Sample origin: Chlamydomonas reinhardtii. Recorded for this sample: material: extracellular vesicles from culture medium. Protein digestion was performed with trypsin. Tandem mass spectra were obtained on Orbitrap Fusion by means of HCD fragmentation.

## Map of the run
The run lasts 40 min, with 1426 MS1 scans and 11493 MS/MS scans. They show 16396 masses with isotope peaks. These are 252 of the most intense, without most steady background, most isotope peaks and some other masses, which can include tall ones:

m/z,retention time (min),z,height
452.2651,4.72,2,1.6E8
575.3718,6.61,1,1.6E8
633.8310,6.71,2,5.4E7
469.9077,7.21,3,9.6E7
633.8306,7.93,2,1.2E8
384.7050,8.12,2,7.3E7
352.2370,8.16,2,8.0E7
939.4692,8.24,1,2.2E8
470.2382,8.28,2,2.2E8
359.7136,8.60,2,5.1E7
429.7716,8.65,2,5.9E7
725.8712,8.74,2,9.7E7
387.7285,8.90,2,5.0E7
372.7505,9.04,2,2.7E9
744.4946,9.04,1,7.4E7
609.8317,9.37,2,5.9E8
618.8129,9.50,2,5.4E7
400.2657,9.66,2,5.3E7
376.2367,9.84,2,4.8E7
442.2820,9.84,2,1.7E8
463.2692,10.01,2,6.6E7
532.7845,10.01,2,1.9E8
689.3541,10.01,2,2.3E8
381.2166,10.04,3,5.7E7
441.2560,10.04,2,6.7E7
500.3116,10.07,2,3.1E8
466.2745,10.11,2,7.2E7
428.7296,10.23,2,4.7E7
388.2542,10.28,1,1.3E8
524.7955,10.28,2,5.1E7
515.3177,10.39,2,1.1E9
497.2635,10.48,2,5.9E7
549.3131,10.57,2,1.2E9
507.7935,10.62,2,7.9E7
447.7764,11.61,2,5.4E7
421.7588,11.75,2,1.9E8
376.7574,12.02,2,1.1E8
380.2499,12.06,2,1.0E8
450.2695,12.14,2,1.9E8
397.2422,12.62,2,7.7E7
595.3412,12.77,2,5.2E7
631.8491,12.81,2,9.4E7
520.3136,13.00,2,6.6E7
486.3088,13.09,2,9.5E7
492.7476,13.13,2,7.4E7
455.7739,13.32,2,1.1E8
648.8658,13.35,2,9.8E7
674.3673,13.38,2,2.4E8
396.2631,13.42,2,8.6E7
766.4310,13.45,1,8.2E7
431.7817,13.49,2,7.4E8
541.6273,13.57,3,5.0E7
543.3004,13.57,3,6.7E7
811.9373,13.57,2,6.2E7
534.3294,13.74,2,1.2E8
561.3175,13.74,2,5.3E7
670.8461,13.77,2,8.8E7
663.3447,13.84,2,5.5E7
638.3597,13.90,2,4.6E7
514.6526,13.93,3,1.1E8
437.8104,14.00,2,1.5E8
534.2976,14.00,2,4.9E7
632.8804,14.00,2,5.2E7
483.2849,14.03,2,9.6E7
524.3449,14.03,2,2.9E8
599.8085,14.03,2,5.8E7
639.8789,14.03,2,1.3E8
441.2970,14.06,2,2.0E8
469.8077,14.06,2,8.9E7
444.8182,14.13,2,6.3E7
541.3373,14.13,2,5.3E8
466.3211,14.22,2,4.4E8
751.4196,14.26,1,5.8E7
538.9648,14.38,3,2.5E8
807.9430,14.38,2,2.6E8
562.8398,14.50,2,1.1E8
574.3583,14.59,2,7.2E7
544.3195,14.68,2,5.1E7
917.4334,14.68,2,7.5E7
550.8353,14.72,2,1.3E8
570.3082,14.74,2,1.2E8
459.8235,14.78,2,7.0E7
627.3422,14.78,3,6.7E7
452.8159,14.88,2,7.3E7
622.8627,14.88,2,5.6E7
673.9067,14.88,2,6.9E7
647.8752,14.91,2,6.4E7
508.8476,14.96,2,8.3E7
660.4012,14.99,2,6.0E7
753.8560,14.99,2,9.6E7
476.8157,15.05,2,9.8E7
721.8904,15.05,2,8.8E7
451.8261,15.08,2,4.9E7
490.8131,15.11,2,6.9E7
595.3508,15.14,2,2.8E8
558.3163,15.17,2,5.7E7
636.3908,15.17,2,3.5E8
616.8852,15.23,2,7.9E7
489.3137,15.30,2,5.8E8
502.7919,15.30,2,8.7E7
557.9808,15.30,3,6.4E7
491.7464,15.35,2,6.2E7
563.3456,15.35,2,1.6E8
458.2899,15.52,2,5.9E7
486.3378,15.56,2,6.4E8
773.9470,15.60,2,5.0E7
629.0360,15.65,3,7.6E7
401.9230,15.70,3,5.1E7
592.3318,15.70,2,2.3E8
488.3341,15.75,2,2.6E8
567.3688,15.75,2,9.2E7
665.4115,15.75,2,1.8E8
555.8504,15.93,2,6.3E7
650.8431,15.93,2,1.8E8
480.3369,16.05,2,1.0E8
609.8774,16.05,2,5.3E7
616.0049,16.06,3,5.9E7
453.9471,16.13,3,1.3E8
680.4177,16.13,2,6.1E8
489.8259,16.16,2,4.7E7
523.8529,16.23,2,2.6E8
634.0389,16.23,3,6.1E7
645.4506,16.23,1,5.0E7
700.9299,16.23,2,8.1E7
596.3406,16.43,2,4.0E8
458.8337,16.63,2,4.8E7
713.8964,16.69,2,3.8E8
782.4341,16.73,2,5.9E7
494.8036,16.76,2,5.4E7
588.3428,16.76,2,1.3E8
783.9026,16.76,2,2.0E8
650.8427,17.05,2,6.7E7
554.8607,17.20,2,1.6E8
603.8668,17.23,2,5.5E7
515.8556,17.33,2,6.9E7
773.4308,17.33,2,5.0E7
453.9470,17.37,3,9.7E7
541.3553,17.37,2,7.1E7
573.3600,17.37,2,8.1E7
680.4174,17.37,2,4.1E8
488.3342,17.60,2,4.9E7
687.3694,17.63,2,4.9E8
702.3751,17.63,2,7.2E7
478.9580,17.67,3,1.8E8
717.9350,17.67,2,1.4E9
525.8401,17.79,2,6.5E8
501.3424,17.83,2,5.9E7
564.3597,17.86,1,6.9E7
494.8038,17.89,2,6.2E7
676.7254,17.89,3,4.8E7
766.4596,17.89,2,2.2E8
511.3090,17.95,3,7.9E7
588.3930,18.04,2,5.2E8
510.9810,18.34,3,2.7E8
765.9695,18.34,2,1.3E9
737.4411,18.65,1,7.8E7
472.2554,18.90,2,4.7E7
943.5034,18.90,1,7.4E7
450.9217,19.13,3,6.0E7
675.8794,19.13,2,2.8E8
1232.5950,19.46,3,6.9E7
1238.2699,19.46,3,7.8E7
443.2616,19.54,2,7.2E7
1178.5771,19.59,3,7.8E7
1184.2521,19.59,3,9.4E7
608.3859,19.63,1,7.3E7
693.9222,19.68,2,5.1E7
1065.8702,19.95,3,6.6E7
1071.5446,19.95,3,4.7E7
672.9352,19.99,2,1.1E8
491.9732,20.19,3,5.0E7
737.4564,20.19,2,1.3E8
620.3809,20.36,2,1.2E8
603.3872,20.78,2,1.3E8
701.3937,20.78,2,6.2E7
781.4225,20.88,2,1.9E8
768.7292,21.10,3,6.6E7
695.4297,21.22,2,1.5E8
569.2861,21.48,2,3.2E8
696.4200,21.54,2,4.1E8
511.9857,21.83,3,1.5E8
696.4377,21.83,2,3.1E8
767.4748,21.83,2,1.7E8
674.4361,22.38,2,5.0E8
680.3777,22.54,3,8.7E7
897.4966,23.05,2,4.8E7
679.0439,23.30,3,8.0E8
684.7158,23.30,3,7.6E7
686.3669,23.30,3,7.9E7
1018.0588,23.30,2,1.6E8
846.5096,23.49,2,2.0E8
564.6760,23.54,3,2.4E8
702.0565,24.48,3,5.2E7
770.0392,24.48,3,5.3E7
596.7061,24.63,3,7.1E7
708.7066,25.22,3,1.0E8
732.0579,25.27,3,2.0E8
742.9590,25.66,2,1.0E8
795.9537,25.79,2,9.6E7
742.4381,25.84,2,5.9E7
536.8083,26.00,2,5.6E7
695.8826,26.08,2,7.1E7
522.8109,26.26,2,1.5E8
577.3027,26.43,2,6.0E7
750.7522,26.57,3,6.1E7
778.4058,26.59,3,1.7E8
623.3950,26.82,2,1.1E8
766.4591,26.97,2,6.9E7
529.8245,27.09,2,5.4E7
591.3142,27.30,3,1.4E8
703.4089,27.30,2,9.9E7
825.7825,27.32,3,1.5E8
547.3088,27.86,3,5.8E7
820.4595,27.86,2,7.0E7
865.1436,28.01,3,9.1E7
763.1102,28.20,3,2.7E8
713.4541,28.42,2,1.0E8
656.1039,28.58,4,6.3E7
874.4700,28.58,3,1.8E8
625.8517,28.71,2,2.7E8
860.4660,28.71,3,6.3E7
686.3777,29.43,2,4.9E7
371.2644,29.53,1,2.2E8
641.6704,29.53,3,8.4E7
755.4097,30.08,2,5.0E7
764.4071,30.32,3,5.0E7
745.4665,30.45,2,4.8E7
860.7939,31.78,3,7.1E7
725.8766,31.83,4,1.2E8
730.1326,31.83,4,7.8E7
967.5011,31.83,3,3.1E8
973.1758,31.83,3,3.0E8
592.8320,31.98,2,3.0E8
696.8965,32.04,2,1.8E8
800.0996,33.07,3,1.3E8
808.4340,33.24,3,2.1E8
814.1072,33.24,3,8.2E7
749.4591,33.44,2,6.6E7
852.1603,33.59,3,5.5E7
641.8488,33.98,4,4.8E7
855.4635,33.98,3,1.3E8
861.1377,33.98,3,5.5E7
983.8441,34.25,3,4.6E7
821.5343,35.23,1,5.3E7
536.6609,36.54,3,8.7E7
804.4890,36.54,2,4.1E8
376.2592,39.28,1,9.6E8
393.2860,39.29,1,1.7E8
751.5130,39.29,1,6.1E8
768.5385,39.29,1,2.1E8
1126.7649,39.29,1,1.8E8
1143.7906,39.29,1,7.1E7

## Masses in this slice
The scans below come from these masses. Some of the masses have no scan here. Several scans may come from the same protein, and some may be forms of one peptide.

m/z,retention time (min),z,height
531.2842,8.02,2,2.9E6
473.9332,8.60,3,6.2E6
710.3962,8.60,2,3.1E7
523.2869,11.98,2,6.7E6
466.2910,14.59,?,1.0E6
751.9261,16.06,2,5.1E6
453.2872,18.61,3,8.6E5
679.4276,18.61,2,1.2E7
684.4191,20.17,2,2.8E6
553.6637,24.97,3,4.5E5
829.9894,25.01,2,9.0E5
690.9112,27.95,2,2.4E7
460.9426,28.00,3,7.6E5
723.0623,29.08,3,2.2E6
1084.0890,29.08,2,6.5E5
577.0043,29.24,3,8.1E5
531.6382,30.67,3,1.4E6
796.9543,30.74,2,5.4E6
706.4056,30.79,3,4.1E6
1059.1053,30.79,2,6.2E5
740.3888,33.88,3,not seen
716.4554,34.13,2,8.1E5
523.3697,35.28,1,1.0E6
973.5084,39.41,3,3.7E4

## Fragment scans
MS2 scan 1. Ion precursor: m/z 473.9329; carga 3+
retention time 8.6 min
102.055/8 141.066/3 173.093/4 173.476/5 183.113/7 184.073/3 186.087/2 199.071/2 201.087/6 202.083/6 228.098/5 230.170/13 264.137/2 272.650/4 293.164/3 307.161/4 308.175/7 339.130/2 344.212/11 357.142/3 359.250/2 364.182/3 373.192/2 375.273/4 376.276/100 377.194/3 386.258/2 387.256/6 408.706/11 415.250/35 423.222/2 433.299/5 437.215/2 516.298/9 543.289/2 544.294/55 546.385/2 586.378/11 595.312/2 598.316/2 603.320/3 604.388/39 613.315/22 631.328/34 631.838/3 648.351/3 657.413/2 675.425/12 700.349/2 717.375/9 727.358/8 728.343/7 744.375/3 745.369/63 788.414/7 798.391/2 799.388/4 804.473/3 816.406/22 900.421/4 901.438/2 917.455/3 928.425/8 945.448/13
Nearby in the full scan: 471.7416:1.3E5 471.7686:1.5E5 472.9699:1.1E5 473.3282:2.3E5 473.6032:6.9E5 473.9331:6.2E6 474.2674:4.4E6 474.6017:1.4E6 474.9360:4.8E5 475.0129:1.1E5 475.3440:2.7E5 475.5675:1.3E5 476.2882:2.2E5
Peak labels:
102.06: Imm-E
173.09: AE-CO internal
184.07: SN-H2O internal
186.09: NA internal
201.09: AE internal
202.08: SN internal
230.17: whole tag
344.21: b1
359.25: y1-NH3
376.28: y1
387.26: a2
415.25: b2
516.30: a3
544.29: b3
586.38: y3-H2O
604.39: y3
613.32: b4-H2O
631.33: b4
657.41: y4-H2O
675.43: y4
717.38: a5
727.36: b5-H2O
728.34: b5-NH3
745.37: b5
788.41: a6
798.39: b6-H2O
816.41: b6
917.46: a7
928.43: b7-NH3
945.45: b7
Suggested sequence: [+229.1629]-NAESNAEVK[+229.1629] (confident, 99%)
Protein: Uncharacterized protein (CHLRE_13g568900v5, A8HS59)

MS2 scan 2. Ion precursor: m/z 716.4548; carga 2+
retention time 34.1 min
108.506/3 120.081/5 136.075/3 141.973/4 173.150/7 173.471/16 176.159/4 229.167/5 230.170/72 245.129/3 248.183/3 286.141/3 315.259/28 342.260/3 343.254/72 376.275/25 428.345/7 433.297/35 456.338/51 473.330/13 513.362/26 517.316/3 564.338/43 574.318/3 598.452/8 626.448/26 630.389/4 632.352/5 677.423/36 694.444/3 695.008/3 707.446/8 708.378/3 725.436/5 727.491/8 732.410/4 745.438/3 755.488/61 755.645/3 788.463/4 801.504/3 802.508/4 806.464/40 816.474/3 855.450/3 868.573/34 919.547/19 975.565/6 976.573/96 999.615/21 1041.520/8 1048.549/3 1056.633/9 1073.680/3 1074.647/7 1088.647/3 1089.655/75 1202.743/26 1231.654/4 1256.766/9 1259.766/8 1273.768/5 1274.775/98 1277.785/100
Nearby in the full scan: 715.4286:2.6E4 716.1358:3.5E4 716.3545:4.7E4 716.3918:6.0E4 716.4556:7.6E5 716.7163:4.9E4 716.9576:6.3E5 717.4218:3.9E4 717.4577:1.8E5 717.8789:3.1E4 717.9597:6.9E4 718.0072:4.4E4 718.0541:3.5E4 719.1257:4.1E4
Peak labels:
230.17: whole tag
315.26: a1
343.25: b1
376.28: y1
428.35: a2
433.30: y2
456.34: b2
513.36: b3
564.34: y3
598.45: a4
626.45: b4
677.42: y4
707.45: precursor-H2O++
727.49: a5
755.49: b5
806.46: y5
868.57: b6
919.55: y6
976.57: y7
999.62: b7
1056.63: b8
1089.66: y8
Suggested sequence: [+229.1629]-LIGLEIMGK[+229.1629] (confident, 99%)
Protein: Galactose oxidase-like Early set domain-containing protein (CHLRE_17g732350v5, A0A2K3CR29)

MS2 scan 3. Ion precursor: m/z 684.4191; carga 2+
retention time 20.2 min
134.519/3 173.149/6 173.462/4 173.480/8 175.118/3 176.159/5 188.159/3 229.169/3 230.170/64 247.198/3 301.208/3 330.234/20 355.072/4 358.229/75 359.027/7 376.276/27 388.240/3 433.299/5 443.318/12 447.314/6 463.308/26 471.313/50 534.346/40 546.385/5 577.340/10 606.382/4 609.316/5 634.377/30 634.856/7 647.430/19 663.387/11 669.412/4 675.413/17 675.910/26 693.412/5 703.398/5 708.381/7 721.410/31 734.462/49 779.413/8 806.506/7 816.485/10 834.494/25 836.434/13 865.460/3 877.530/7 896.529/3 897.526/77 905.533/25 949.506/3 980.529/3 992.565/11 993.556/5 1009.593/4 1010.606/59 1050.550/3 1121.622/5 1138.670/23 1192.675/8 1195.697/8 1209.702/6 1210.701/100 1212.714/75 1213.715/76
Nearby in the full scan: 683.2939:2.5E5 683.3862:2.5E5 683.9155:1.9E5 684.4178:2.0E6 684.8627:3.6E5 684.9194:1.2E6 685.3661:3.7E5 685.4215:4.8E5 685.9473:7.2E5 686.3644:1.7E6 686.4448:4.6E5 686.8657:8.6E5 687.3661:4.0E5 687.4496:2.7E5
Peak labels:
230.17: whole tag
330.23: a1
358.23: b1
376.28: y1
443.32: a2
463.31: y2
471.31: b2
534.35: y3
606.38: a3
634.38: b3
647.43: y4
675.41: precursor-H2O++
675.91: precursor-NH3++
693.41: a4
703.40: b4-H2O
721.41: b4
734.46: y5
816.49: b5-H2O
834.49: b5
877.53: a6
897.53: y6
905.53: b6
992.57: b7
1010.61: y7
Suggested sequence: [+229.1629]-QIYSIASK[+229.1629] (confident, 99%)
Protein: Eukaryotic translation initiation factor 3 subunit C (CHLRE_04g217550v5, A0A2K3DTD5)

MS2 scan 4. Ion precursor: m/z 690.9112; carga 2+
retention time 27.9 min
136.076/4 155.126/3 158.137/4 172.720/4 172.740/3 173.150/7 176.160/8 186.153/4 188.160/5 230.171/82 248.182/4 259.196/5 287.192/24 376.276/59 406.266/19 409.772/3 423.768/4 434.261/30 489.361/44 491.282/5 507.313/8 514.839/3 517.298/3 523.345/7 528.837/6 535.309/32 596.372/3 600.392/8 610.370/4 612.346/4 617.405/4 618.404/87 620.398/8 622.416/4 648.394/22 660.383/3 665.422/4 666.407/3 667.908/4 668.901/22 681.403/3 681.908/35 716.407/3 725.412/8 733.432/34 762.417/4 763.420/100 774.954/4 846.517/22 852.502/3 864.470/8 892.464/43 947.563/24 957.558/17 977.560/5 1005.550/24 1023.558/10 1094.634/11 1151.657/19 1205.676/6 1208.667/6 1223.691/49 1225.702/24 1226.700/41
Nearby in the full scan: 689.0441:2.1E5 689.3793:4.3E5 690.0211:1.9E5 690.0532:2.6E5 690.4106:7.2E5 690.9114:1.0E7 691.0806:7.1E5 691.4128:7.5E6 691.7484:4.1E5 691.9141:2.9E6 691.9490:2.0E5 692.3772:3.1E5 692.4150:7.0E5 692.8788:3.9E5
Peak labels:
230.17: whole tag
259.20: a1
287.19: b1
376.28: y1
406.27: a2
434.26: b2
489.36: y2
507.31: a3
517.30: b3-H2O
535.31: b3
600.39: y3-H2O
618.40: y3
620.40: a4
648.39: b4
681.91: precursor-H2O++
716.41: y4-NH3
733.43: y4
763.42: b5
846.52: y5
864.47: a6
892.46: b6
947.56: y6
977.56: a7
1005.55: b7
1094.63: y7
Suggested sequence: [+229.1629]-GFTLDELK[+229.1629] (confident, 99%)
Protein: 60S ribosomal protein L13 (CHLRE_14g630100v5, A8IUV7)

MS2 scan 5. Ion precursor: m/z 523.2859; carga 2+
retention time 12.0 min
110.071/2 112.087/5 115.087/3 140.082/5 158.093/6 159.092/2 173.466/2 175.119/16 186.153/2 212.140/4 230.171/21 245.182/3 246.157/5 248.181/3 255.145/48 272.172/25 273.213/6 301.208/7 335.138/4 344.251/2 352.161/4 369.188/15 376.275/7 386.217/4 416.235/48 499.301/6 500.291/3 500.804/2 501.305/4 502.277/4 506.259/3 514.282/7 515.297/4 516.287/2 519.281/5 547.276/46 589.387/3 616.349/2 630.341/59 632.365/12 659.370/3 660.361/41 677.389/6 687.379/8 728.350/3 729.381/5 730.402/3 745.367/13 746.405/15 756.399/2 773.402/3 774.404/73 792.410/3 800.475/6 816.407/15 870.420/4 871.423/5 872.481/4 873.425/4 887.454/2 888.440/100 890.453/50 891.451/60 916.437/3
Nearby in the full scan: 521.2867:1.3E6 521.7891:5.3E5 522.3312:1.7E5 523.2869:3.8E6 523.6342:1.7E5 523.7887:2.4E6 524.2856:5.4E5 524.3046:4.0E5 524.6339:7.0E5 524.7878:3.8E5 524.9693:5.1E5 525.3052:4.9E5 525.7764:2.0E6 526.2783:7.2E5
Peak labels:
112.09: Imm-R-NH3
158.09: y1-NH3
175.12: y1
230.17: whole tag
255.15: y2-NH3
272.17: y2
273.21: a1
301.21: b1
369.19: y3-NH3
386.22: y3
416.24: b2
499.30: y4
514.28: precursor-H2O++
519.28: a3
547.28: b3
630.34: y5
632.37: a4
660.36: b4
745.37: y6
746.41: a5
756.40: b5-H2O
774.40: b5
Suggested sequence: [+229.1629]-ADMINPR (fairly confident, 95%)
Protein: Kelch repeat protein (CHLRE_03g192350v5, A8IWE8)

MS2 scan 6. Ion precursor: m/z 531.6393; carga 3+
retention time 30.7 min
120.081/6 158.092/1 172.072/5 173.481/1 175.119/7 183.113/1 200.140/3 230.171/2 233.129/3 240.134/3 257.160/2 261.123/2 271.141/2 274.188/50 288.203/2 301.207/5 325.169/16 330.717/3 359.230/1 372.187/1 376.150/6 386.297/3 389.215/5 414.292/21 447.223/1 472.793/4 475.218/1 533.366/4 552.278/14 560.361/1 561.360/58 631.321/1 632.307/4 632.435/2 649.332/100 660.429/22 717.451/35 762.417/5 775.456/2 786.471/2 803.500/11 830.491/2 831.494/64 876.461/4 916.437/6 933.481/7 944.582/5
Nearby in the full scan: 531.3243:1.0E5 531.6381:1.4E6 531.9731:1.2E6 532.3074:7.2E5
Peak labels:
120.08: Imm-F
158.09: y1-NH3
172.07: GN internal
175.12: y1
230.17: whole tag
233.13: PY-CO internal
257.16: y2-NH3
261.12: PY internal
271.14: VGN internal
274.19: y2
301.21: b1
325.17: y5++
372.19: y3-NH3
376.15: PYD internal
386.30: a2
389.22: y3
414.29: b2
475.22: PYDV internal
533.37: a3
552.28: y4
561.36: b3
631.32: y5-H2O
632.31: y5-NH3
632.44: a4
649.33: y5
660.43: b4
717.45: b5
762.42: y6
803.50: a6
831.49: b6
876.46: y7
933.48: y8
944.58: b7
Suggested sequence: [+229.1629]-AIFVGNLPYDVR (confident, 99%)
Protein: RRM domain-containing protein (CHLRE_06g278239v5, A8J8W6)

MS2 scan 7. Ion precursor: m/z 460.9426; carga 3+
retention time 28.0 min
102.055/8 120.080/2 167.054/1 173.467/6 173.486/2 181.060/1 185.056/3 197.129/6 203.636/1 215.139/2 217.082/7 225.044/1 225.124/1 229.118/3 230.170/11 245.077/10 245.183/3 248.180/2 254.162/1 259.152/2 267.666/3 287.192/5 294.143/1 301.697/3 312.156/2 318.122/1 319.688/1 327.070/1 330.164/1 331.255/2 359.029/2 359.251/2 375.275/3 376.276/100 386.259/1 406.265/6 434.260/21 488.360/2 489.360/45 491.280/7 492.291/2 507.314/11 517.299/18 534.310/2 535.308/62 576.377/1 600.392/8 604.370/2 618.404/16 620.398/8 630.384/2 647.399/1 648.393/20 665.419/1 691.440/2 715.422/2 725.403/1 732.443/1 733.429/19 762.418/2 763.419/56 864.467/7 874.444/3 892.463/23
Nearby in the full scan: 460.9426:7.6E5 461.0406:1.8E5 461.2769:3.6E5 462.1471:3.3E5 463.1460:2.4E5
Same neutral mass as scan 4, in a different charge state and at about the same time. Recurring here: that scan's b3, b4, b5, b6, y1, y2, y3 and y4.
Peak labels:
102.06: Imm-E
120.08: Imm-F
197.13: TL-H2O internal
215.14: TL internal
217.08: DE-CO internal
229.12: LD internal
230.17: whole tag
245.08: DE internal
245.18: y2++
287.19: b1
312.16: TLD-H2O internal
330.16: TLD internal
359.25: y1-NH3
376.28: y1
406.27: a2
434.26: b2
489.36: y2
507.31: a3
517.30: b3-H2O
535.31: b3
600.39: y3-H2O
618.40: y3
620.40: a4
630.38: b4-H2O
648.39: b4
715.42: y4-H2O
733.43: y4
763.42: b5
864.47: a6
874.44: b6-H2O
892.46: b6
Suggested sequence: [+229.1629]-GFTLDELK[+229.1629] (confident, 99%)
Protein: 60S ribosomal protein L13 (CHLRE_14g630100v5, A8IUV7)

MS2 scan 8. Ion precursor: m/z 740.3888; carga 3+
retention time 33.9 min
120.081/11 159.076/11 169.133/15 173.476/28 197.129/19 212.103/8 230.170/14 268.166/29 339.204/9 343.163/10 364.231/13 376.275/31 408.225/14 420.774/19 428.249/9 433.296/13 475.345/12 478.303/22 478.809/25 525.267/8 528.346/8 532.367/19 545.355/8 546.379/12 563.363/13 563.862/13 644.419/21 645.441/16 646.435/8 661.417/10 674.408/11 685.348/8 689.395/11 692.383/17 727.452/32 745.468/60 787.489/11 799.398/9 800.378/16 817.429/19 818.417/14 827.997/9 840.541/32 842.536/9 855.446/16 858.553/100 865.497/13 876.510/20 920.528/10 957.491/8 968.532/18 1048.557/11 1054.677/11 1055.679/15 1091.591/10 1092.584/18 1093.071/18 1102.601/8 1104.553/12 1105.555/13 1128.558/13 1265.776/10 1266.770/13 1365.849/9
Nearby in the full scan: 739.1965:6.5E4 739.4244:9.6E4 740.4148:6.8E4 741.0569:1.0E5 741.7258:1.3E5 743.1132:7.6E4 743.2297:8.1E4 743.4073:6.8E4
Peak labels:
120.08: Imm-F
230.17: whole tag
376.28: y1
475.35: y2
546.38: y3
692.38: b4
855.45: b5
865.50: y6
968.53: b6
1091.59: y8
1128.56: b7
Suggested sequence: [+229.1629]-FTVDYLC[+57.0215]PEGFDAVK[+229.1629] (confident, 99%)
Protein: Uncharacterized protein (CHLRE_14g631100v5, A0A2K3CYQ1)

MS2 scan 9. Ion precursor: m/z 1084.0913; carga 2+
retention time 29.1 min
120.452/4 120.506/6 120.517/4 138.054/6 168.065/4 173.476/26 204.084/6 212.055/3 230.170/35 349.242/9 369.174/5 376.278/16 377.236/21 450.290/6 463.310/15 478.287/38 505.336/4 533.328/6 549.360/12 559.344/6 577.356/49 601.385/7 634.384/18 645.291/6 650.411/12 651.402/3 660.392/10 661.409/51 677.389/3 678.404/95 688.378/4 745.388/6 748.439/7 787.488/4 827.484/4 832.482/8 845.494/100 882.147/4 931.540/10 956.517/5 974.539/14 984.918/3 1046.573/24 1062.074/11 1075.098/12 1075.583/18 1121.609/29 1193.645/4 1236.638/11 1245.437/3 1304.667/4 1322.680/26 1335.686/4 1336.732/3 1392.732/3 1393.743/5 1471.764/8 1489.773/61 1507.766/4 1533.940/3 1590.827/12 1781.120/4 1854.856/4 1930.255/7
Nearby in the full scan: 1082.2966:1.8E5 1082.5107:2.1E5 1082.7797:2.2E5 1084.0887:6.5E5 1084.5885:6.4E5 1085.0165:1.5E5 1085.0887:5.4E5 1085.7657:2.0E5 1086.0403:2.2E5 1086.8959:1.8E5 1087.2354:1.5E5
Peak labels:
230.17: whole tag
349.24: a1
376.28: y1
377.24: b1
450.29: a2
463.31: y2
478.29: b2
549.36: a3
559.34: b3-H2O
577.36: b3
645.29: PGVDFE internal
650.41: a4
660.39: b4-H2O
661.41: y4
678.40: b4
745.39: y12++
748.44: y5
827.48: y6-H2O
832.48: b6
845.49: y6
931.54: b7
956.52: y7-H2O
974.54: y7
1046.57: b8
1075.10: precursor-H2O++
1075.58: precursor-NH3++
1121.61: y8
1193.65: b9
1236.64: y9
1304.67: b10-H2O
1322.68: b10
1335.69: y10
1392.73: y11
1393.74: y11 isotope
1471.76: y12-H2O
1489.77: y12
1590.83: y13
Suggested sequence: [+229.1629]-FTVTPGVDFEPSPTSK[+229.1629] (confident, 99%)
Protein: Galactose oxidase-like Early set domain-containing protein (CHLRE_17g732350v5, A0A2K3CR29)

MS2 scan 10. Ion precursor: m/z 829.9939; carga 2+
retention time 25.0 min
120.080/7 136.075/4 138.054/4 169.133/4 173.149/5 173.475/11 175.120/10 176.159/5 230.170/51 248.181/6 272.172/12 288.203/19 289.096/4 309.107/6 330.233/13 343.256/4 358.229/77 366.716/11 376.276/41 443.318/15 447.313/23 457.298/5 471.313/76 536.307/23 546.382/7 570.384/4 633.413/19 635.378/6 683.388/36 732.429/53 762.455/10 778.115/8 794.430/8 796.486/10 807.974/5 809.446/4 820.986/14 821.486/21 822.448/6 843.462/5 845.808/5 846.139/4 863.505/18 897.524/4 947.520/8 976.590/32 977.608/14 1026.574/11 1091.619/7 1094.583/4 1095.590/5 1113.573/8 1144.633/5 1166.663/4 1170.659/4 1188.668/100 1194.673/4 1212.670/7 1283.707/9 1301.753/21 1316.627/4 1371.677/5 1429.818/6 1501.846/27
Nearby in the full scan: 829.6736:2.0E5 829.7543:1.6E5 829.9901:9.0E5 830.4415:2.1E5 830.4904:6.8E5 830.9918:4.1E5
Peak labels:
230.17: whole tag
330.23: a1
358.23: b1
376.28: y1
443.32: a2
447.31: y2
471.31: b2
546.38: y3
633.41: y4
683.39: b4
762.46: y5
820.99: precursor-H2O++
821.49: precursor-H2O++ isotope
863.51: y6
897.52: b6
976.59: y7
1026.57: b7
1091.62: y8
1095.59: b8-H2O
1170.66: y9-H2O
1188.67: y9
1212.67: b9
1283.71: b10
1301.75: y10
Suggested sequence: [+229.1629]-QLPDLTESVAK[+229.1629] (confident, 99%)
Protein: Hydroxyproline O-arabinosyltransferase-like domain-containing protein (CHLRE_09g389763v5, A8J175)

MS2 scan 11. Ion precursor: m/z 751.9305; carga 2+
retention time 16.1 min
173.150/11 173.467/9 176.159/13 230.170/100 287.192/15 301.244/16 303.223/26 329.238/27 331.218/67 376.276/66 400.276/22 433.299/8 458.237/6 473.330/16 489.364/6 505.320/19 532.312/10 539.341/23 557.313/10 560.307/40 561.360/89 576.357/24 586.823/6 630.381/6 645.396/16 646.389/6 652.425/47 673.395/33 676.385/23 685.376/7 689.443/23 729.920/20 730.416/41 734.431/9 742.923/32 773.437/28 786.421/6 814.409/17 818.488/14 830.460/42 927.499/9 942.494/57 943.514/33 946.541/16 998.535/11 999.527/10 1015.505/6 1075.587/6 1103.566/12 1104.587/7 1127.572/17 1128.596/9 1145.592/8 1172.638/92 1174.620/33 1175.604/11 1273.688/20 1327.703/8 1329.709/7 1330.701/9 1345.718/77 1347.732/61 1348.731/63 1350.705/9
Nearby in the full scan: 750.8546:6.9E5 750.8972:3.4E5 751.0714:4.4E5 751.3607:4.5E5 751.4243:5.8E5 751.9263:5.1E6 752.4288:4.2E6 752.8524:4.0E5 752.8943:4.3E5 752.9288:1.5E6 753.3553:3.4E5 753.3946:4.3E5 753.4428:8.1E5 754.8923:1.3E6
Peak labels:
230.17: whole tag
303.22: a1
331.22: b1
376.28: y1
400.28: a2
505.32: y2
557.31: b3
576.36: y3
586.82: y8++
685.38: b4
689.44: y4
742.92: precursor-H2O++
786.42: a5
814.41: b5
818.49: y5
927.50: b6
946.54: y6
998.54: b7
1075.59: y7
1127.57: b8
1172.64: y8
Suggested sequence: [+229.1629]-TPEQELAEK[+229.1629] (confident, 99%)
Protein: Eukaryotic translation initiation factor 3 subunit C (CHLRE_04g217550v5, A0A2K3DTD5)

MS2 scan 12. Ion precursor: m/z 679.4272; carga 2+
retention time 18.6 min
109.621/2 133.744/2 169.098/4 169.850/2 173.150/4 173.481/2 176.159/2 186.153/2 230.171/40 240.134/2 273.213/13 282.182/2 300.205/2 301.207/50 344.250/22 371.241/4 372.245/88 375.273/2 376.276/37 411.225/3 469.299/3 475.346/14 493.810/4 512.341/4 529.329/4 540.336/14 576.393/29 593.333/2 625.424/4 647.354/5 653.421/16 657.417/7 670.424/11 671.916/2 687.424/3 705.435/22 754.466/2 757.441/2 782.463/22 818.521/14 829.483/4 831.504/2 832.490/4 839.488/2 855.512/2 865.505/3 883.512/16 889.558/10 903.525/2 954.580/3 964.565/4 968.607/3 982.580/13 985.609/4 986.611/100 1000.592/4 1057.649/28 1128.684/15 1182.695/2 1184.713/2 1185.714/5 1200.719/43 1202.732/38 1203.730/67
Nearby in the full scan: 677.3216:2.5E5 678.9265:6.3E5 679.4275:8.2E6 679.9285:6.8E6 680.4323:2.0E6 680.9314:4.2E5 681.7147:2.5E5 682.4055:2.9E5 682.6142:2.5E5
Peak labels:
169.10: AP internal
230.17: whole tag
240.13: APA internal
273.21: a1
282.18: PAL internal
301.21: b1
344.25: a2
372.25: b2
376.28: y1
411.23: PALE internal
469.30: b3
475.35: y2
493.81: y7++
512.34: a4
529.33: y8++
540.34: b4
576.39: y3
625.42: a5
653.42: b5
670.42: precursor-H2O++
687.42: y4-H2O
705.44: y4
754.47: a6
782.46: b6
818.52: y5
855.51: a7
865.51: b7-H2O
883.51: b7
889.56: y6
954.58: a8
964.57: b8-H2O
968.61: y7-H2O
982.58: b8
986.61: y7
1057.65: y8
Suggested sequence: [+229.1629]-AAPALETVK[+229.1629] (confident, 99%)
Protein: 60S ribosomal protein L13 (CHLRE_14g630100v5, A8IUV7)

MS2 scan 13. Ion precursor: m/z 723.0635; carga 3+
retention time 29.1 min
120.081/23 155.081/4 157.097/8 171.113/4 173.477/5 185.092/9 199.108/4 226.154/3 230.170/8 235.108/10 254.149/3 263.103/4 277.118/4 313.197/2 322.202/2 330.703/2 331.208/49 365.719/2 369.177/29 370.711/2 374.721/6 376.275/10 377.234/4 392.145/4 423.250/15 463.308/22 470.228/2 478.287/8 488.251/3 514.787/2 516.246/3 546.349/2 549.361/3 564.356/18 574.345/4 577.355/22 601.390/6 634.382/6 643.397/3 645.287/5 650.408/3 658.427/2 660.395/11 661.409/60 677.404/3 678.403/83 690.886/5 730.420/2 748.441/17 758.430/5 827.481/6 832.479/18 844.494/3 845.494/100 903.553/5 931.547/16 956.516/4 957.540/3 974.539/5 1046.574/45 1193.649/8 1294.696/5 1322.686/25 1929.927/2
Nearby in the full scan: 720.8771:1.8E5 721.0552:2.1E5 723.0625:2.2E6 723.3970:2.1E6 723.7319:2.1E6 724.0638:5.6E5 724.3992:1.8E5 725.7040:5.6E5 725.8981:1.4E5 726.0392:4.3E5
The same neutral mass as scan 9, in a different charge state and at about the same time. Recurring here: scan 9's b9, b10, y1, y2, y4, y5, y6 and y7.
Peak labels:
120.08: Imm-F
155.08: PG internal
157.10: GV internal
171.11: TP-CO internal
185.09: PS internal
199.11: TP internal
230.17: whole tag
235.11: DF-CO internal
254.15: PGV internal
263.10: DF internal
277.12: FE internal
322.20: y4-H2O++
331.21: y4++
365.72: y5-H2O++
369.18: PGVD internal
374.72: y5++
376.28: y1
392.15: DFE internal
423.25: y6++
463.31: y2
470.23: PSPTS internal
478.29: b2
516.25: PGVDF internal
546.35: y3-H2O
549.36: a3
564.36: y3
577.36: b3
643.40: y4-H2O
645.29: PGVDFE internal
650.41: a4
660.40: b4-H2O
661.41: y4
678.40: b4
748.44: y5
827.48: y6-H2O
832.48: b6
845.49: y6
903.55: a7
931.55: b7
974.54: y7
1046.57: b8
1193.65: b9
1294.70: a10
1322.69: b10
Suggested sequence: [+229.1629]-FTVTPGVDFEPSPTSK[+229.1629] (confident, 99%)
Protein: Galactose oxidase-like Early set domain-containing protein (CHLRE_17g732350v5, A0A2K3CR29)

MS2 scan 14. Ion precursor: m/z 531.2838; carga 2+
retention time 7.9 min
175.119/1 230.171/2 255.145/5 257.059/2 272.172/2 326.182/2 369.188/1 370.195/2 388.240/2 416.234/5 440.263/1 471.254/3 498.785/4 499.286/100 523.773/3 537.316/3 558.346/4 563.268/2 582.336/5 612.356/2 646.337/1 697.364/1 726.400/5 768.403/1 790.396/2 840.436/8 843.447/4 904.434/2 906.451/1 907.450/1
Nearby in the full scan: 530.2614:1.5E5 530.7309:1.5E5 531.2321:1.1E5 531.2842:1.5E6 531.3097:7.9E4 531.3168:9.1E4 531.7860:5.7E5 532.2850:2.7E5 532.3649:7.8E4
Relative to scan 5, the neutral mass is about 16.00 Da heavier. Recurring here: that scan's b2, y1 and y2. Moved by the same mass: scan 5's b3 to 563.27, b5 to 790.40, y5 to 646.34.
Peak labels:
175.12: y1
230.17: whole tag
255.15: y2-NH3
272.17: y2
369.19: y3-NH3
388.24: a2
416.23: b2
499.29: precursor-CH4SO++
563.27: b3
582.34: y5-CH4SO
612.36: b4-CH4SO
646.34: y5
697.36: y6-CH4SO
726.40: b5-CH4SO
790.40: b5
Suggested sequence: [+229.1629]-ADM[+15.9949]INPR (leaning, 80%)
Protein: Kelch repeat protein (CHLRE_03g192350v5, A8IWE8), if the peptide is right

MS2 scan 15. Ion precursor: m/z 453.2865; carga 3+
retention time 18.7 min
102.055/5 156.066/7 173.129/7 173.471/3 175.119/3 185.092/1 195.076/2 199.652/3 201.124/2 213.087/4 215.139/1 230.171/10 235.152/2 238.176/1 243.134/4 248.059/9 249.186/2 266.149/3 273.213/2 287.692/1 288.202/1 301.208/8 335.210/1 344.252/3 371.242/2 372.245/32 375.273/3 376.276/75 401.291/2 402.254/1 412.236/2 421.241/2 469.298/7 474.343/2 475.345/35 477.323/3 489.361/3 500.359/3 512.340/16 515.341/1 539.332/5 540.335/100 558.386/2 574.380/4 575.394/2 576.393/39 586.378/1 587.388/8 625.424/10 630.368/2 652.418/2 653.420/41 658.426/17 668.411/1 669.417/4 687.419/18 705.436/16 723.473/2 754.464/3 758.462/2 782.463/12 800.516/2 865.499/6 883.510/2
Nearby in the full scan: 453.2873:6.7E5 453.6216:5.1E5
Same neutral mass as scan 12, at another charge and at about the same time. Shared peaks include scan 12's b4, b5, b6, b7, y1, y2, y3 and y4.
Peak labels:
102.06: Imm-E
173.13: TV-CO internal
201.12: TV internal
215.14: LE-CO internal
230.17: whole tag
238.18: y2++
243.13: LE internal
273.21: a1
301.21: b1
344.25: a2
372.25: b2
376.28: y1
469.30: b3
475.35: y2
512.34: a4
540.34: b4
558.39: y3-H2O
576.39: y3
625.42: a5
653.42: b5
687.42: y4-H2O
705.44: y4
754.46: a6
782.46: b6
800.52: y5-H2O
865.50: b7-H2O
883.51: b7
Suggested sequence: [+229.1629]-AAPALETVK[+229.1629] (confident, 99%)
Protein: 60S ribosomal protein L13 (CHLRE_14g630100v5, A8IUV7)

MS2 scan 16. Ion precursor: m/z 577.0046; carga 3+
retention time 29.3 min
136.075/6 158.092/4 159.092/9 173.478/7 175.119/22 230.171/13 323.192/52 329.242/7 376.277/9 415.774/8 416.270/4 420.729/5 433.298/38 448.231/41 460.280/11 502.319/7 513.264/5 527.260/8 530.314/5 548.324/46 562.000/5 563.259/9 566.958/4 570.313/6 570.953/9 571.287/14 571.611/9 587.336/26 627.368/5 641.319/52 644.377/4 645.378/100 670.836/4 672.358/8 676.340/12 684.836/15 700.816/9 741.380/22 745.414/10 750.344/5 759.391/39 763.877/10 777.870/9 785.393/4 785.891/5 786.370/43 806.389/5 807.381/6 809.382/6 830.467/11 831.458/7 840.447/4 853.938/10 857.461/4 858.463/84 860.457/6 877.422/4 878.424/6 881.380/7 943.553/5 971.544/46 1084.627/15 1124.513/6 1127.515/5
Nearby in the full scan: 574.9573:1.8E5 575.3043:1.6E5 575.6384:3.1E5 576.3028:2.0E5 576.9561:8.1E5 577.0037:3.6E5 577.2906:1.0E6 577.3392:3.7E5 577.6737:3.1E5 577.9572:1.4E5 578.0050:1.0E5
Peak labels:
230.17: whole tag
323.19: y4++
329.24: b1
376.28: y1
416.27: y2-NH3
433.30: y2
460.28: b2
530.31: y3-H2O
548.32: y3
627.37: y4-H2O
645.38: y4
672.36: b4
741.38: b5-H2O
759.39: b5
830.47: a6
840.45: b6-H2O
858.46: b6
943.55: a7
971.54: b7
1084.63: b8
Suggested sequence: [+229.1629]-VMPDSVLLPN[+0.9840]GK[+229.1629] (confident, 99%)
Protein: Galactose oxidase-like Early set domain-containing protein (CHLRE_17g732350v5, A0A2K3CR29)

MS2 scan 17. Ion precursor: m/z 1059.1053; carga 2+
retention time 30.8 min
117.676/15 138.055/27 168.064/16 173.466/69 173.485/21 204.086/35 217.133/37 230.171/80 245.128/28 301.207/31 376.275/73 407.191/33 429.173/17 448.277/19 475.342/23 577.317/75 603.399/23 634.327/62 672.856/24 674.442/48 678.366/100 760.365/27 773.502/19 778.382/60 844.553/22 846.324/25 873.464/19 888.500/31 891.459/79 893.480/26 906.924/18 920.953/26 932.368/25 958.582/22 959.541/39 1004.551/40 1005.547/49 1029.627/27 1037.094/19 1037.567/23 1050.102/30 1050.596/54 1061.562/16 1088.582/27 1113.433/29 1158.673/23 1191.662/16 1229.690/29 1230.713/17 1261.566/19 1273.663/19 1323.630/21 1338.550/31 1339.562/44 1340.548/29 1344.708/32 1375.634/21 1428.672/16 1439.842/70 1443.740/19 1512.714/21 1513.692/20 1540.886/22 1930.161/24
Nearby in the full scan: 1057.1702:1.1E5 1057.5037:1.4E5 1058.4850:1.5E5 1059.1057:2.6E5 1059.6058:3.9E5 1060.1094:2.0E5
Peak labels:
230.17: whole tag
301.21: b1
376.28: y1
448.28: b2
475.34: y2
577.32: b3
603.40: y3
674.44: y4
678.37: b4
773.50: y5
844.55: y6
888.50: b6
958.58: y7
959.54: b7
1029.63: y8
1050.10: precursor-H2O++
1050.60: precursor-NH3++
1088.58: b8
1158.67: y9
1229.69: y10
1273.66: b10
1344.71: b11
1439.84: y12
1443.74: b12
1540.89: y13
Suggested sequence: [+229.1629]-AFETPLAEANAVAQVK[+229.1629] (confident, 99%)
Protein: 60S ribosomal protein L13 (CHLRE_14g630100v5, A8IUV7)

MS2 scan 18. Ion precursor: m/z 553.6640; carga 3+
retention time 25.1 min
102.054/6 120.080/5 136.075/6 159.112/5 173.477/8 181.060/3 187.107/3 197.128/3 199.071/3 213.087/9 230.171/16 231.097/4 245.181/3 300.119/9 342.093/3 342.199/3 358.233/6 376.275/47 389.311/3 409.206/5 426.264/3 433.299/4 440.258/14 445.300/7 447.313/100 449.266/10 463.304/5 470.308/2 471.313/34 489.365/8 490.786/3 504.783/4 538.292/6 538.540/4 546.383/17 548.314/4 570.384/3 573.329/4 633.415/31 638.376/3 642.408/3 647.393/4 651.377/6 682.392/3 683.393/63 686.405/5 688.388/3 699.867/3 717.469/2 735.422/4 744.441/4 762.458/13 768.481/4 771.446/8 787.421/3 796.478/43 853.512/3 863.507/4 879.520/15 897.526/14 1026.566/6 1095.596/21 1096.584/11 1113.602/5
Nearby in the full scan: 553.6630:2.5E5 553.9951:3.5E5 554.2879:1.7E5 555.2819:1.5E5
Same neutral mass as scan 10, at another charge and at about the same time. The peaks in common include that scan's b6, b7, y1, y2, y3, y4, y5 and y6.
Peak labels:
102.05: Imm-E
159.11: SV-CO internal
187.11: SV internal
213.09: PD internal
230.17: whole tag
231.10: TE internal
358.23: b1
376.28: y1
447.31: y2
471.31: b2
546.38: y3
633.42: y4
651.38: y10++
683.39: b4
744.44: y5-H2O
762.46: y5
768.48: a5
796.48: b5
863.51: y6
879.52: b6-H2O
897.53: b6
1026.57: b7
1095.60: b8-H2O
1096.58: b8-NH3
1113.60: b8
Suggested sequence: [+229.1629]-QLPDLTESVAK[+229.1629] (confident, 99%)
Protein: Hydroxyproline O-arabinosyltransferase-like domain-containing protein (CHLRE_09g389763v5, A8J175)

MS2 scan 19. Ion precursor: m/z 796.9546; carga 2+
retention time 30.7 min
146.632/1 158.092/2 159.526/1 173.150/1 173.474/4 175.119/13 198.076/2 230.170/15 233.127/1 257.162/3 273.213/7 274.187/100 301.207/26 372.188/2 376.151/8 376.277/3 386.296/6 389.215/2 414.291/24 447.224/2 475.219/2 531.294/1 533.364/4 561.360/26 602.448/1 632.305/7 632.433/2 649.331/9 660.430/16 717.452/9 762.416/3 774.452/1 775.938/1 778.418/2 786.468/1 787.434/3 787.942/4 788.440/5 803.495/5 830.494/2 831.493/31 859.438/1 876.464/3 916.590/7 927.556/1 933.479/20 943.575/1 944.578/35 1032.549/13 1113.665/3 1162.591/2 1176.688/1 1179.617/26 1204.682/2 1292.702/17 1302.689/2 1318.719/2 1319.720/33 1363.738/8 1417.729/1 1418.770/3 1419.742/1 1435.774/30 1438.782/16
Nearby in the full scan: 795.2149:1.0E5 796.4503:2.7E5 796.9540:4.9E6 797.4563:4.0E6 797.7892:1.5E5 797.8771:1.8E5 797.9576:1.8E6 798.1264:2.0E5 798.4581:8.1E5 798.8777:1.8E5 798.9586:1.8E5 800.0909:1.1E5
Same neutral mass as scan 6, at another charge and at about the same time. Shared peaks include scan 6's b7, y1, y2, y3, y5, y6, y7 and y8.
Peak labels:
158.09: y1-NH3
175.12: y1
230.17: whole tag
257.16: y2-NH3
273.21: a1
274.19: y2
301.21: b1
372.19: y3-NH3
376.15: PYD internal
386.30: a2
389.22: y3
414.29: b2
475.22: PYDV internal
533.36: a3
561.36: b3
632.31: y5-NH3
632.43: a4
649.33: y5
660.43: b4
717.45: b5
762.42: y6
787.94: precursor-H2O++
788.44: precursor-NH3++
803.50: a6
831.49: b6
859.44: y7-NH3
876.46: y7
927.56: b7-NH3
933.48: y8
944.58: b7
1032.55: y9
1162.59: y10-NH3
1179.62: y10
1292.70: y11
1302.69: b10-NH3
1319.72: b10
Suggested sequence: [+229.1629]-AIFVGNLPYDVR (confident, 99%)
Protein: RRM domain-containing protein (CHLRE_06g278239v5, A8J8W6)

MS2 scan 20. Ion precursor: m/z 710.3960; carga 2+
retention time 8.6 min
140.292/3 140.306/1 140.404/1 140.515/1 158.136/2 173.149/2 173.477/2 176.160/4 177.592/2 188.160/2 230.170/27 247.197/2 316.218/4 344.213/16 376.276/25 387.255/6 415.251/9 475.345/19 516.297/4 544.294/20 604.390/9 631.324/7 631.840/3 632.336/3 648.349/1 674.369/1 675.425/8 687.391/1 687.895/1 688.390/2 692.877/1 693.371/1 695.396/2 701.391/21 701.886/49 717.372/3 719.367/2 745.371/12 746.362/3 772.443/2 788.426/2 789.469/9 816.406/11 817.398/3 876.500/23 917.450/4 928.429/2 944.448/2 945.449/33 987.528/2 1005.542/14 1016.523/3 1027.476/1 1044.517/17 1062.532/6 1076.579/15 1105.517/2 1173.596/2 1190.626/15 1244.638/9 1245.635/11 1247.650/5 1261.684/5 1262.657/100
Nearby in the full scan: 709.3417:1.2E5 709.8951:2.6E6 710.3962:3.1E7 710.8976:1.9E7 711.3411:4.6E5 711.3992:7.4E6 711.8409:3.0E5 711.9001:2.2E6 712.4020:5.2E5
Same neutral mass as scan 1, in a different charge state and at about the same time. Recurring here: scan 1's b3, b4, b5, b6, b7, y1, y3 and y4.
Peak labels:
230.17: whole tag
316.22: a1
344.21: b1
376.28: y1
387.26: a2
415.25: b2
475.35: y2
516.30: a3
544.29: b3
604.39: y3
631.32: b4
675.43: y4
701.39: precursor-H2O++
701.89: precursor-NH3++
717.37: a5
745.37: b5
772.44: y5-NH3
789.47: y5
816.41: b6
876.50: y6
917.45: a7
928.43: b7-NH3
945.45: b7
987.53: y7-H2O
1005.54: y7
1016.52: a8
1044.52: b8
1076.58: y8
Suggested sequence: [+229.1629]-NAESNAEVK[+229.1629] (confident, 99%)
Protein: Uncharacterized protein (CHLRE_13g568900v5, A8HS59)

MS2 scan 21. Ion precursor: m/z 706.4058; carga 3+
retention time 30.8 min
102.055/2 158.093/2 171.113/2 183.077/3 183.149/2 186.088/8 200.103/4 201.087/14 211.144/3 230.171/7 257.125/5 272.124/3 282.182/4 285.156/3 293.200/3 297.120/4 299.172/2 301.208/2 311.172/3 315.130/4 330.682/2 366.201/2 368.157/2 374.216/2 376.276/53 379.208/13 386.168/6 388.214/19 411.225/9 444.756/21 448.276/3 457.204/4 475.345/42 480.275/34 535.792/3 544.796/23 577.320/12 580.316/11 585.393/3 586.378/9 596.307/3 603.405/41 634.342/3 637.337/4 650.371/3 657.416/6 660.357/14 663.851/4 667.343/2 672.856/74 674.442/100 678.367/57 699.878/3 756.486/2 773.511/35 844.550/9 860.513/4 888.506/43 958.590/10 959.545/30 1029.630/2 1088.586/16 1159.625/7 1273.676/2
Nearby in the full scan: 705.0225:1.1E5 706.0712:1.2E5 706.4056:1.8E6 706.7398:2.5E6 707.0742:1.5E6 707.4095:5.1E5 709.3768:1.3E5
The same neutral mass as scan 17, in a different charge state and at about the same time. The peaks in common include that scan's y1, y2, y3, y4, y5, y6, y7 and y8.
Peak labels:
102.06: Imm-E
158.09: AN-CO internal
171.11: AV internal
183.08: AE-H2O internal
183.15: PL-CO internal
186.09: AN internal
200.10: AQ internal
201.09: AE internal
211.14: PL internal
230.17: whole tag
257.13: ANA internal
272.12: AEA internal
282.18: PLA internal
285.16: NAV internal
297.12: EAN-H2O internal
299.17: VAQ internal
301.21: b1
315.13: EAN internal
376.28: y1
386.17: AEAN internal
411.23: PLAE internal
448.28: b2
475.35: y2
577.32: b3
585.39: y3-H2O
586.38: y3-NH3
596.31: PLAEAN internal
603.41: y3
650.37: a4
657.42: y4-NH3
660.36: b4-H2O
674.44: y4
678.37: b4
756.49: y5-NH3
773.51: y5
844.55: y6
860.51: a6
888.51: b6
958.59: y7
959.55: b7
1029.63: y8
1088.59: b8
1159.63: b9
1273.68: b10
Suggested sequence: [+229.1629]-AFETPLAEANAVAQVK[+229.1629] (confident, 99%)
Protein: 60S ribosomal protein L13 (CHLRE_14g630100v5, A8IUV7)

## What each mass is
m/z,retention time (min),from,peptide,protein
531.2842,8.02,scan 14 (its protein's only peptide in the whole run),[+229.1629]-ADM[+15.9949]INPR (uncertain),"Kelch repeat protein (A8IWE8), if the peptide is right (rests on one peptide)"
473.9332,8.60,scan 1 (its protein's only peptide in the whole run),[+229.1629]-NAESNAEVK[+229.1629],Uncharacterized protein (A8HS59) (rests on one peptide)
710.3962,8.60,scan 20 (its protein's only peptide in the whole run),[+229.1629]-NAESNAEVK[+229.1629],Uncharacterized protein (A8HS59) (rests on one peptide)
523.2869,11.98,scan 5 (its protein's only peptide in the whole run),[+229.1629]-ADMINPR,Kelch repeat protein (A8IWE8) (rests on one peptide)
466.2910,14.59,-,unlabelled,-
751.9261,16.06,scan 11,[+229.1629]-TPEQELAEK[+229.1629],Eukaryotic translation initiation factor 3 subunit C (A0A2K3DTD5)
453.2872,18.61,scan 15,[+229.1629]-AAPALETVK[+229.1629],60S ribosomal protein L13 (A8IUV7)
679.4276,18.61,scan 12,[+229.1629]-AAPALETVK[+229.1629],60S ribosomal protein L13 (A8IUV7)
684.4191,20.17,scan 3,[+229.1629]-QIYSIASK[+229.1629],Eukaryotic translation initiation factor 3 subunit C (A0A2K3DTD5)
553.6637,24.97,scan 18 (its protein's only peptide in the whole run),[+229.1629]-QLPDLTESVAK[+229.1629],Hydroxyproline O-arabinosyltransferase-like domain-containing protein (A8J175) (rests on one peptide)
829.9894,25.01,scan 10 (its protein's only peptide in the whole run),[+229.1629]-QLPDLTESVAK[+229.1629],Hydroxyproline O-arabinosyltransferase-like domain-containing protein (A8J175) (rests on one peptide)
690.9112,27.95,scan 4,[+229.1629]-GFTLDELK[+229.1629],60S ribosomal protein L13 (A8IUV7)
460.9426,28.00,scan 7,[+229.1629]-GFTLDELK[+229.1629],60S ribosomal protein L13 (A8IUV7)
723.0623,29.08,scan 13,[+229.1629]-FTVTPGVDFEPSPTSK[+229.1629],Galactose oxidase-like Early set domain-containing protein (A0A2K3CR29)
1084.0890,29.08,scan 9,[+229.1629]-FTVTPGVDFEPSPTSK[+229.1629],Galactose oxidase-like Early set domain-containing protein (A0A2K3CR29)
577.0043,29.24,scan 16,[+229.1629]-VMPDSVLLPN[+0.9840]GK[+229.1629],Galactose oxidase-like Early set domain-containing protein (A0A2K3CR29)
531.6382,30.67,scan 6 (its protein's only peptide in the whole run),[+229.1629]-AIFVGNLPYDVR,RRM domain-containing protein (A8J8W6) (rests on one peptide)
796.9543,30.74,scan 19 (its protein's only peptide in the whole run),[+229.1629]-AIFVGNLPYDVR,RRM domain-containing protein (A8J8W6) (rests on one peptide)
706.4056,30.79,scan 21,[+229.1629]-AFETPLAEANAVAQVK[+229.1629],60S ribosomal protein L13 (A8IUV7)
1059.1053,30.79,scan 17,[+229.1629]-AFETPLAEANAVAQVK[+229.1629],60S ribosomal protein L13 (A8IUV7)
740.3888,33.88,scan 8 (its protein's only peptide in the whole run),[+229.1629]-FTVDYLC[+57.0215]PEGFDAVK[+229.1629],Uncharacterized protein (A0A2K3CYQ1) (rests on one peptide)
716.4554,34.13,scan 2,[+229.1629]-LIGLEIMGK[+229.1629],Galactose oxidase-like Early set domain-containing protein (A0A2K3CR29)
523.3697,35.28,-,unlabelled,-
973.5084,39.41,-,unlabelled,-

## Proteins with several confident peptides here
- Scans 2, 9, 13 and 16: 3 peptides of Galactose oxidase-like Early set domain-containing protein (CHLRE_17g732350v5, A0A2K3CR29). These scans cover residues 860-871, 949-964 and 1034-1042 of its 1109 residues.
- Scans 3 and 11: 2 peptides of Eukaryotic translation initiation factor 3 subunit C (CHLRE_04g217550v5, A0A2K3DTD5). These scans cover residues 608-616 and 762-769 of its 1198 residues.
- Scans 4, 7, 12, 15, 17 and 21: 3 peptides of 60S ribosomal protein L13 (CHLRE_14g630100v5, A8IUV7). These scans cover residues 74-81, 135-150 and 160-168 of its 218 residues.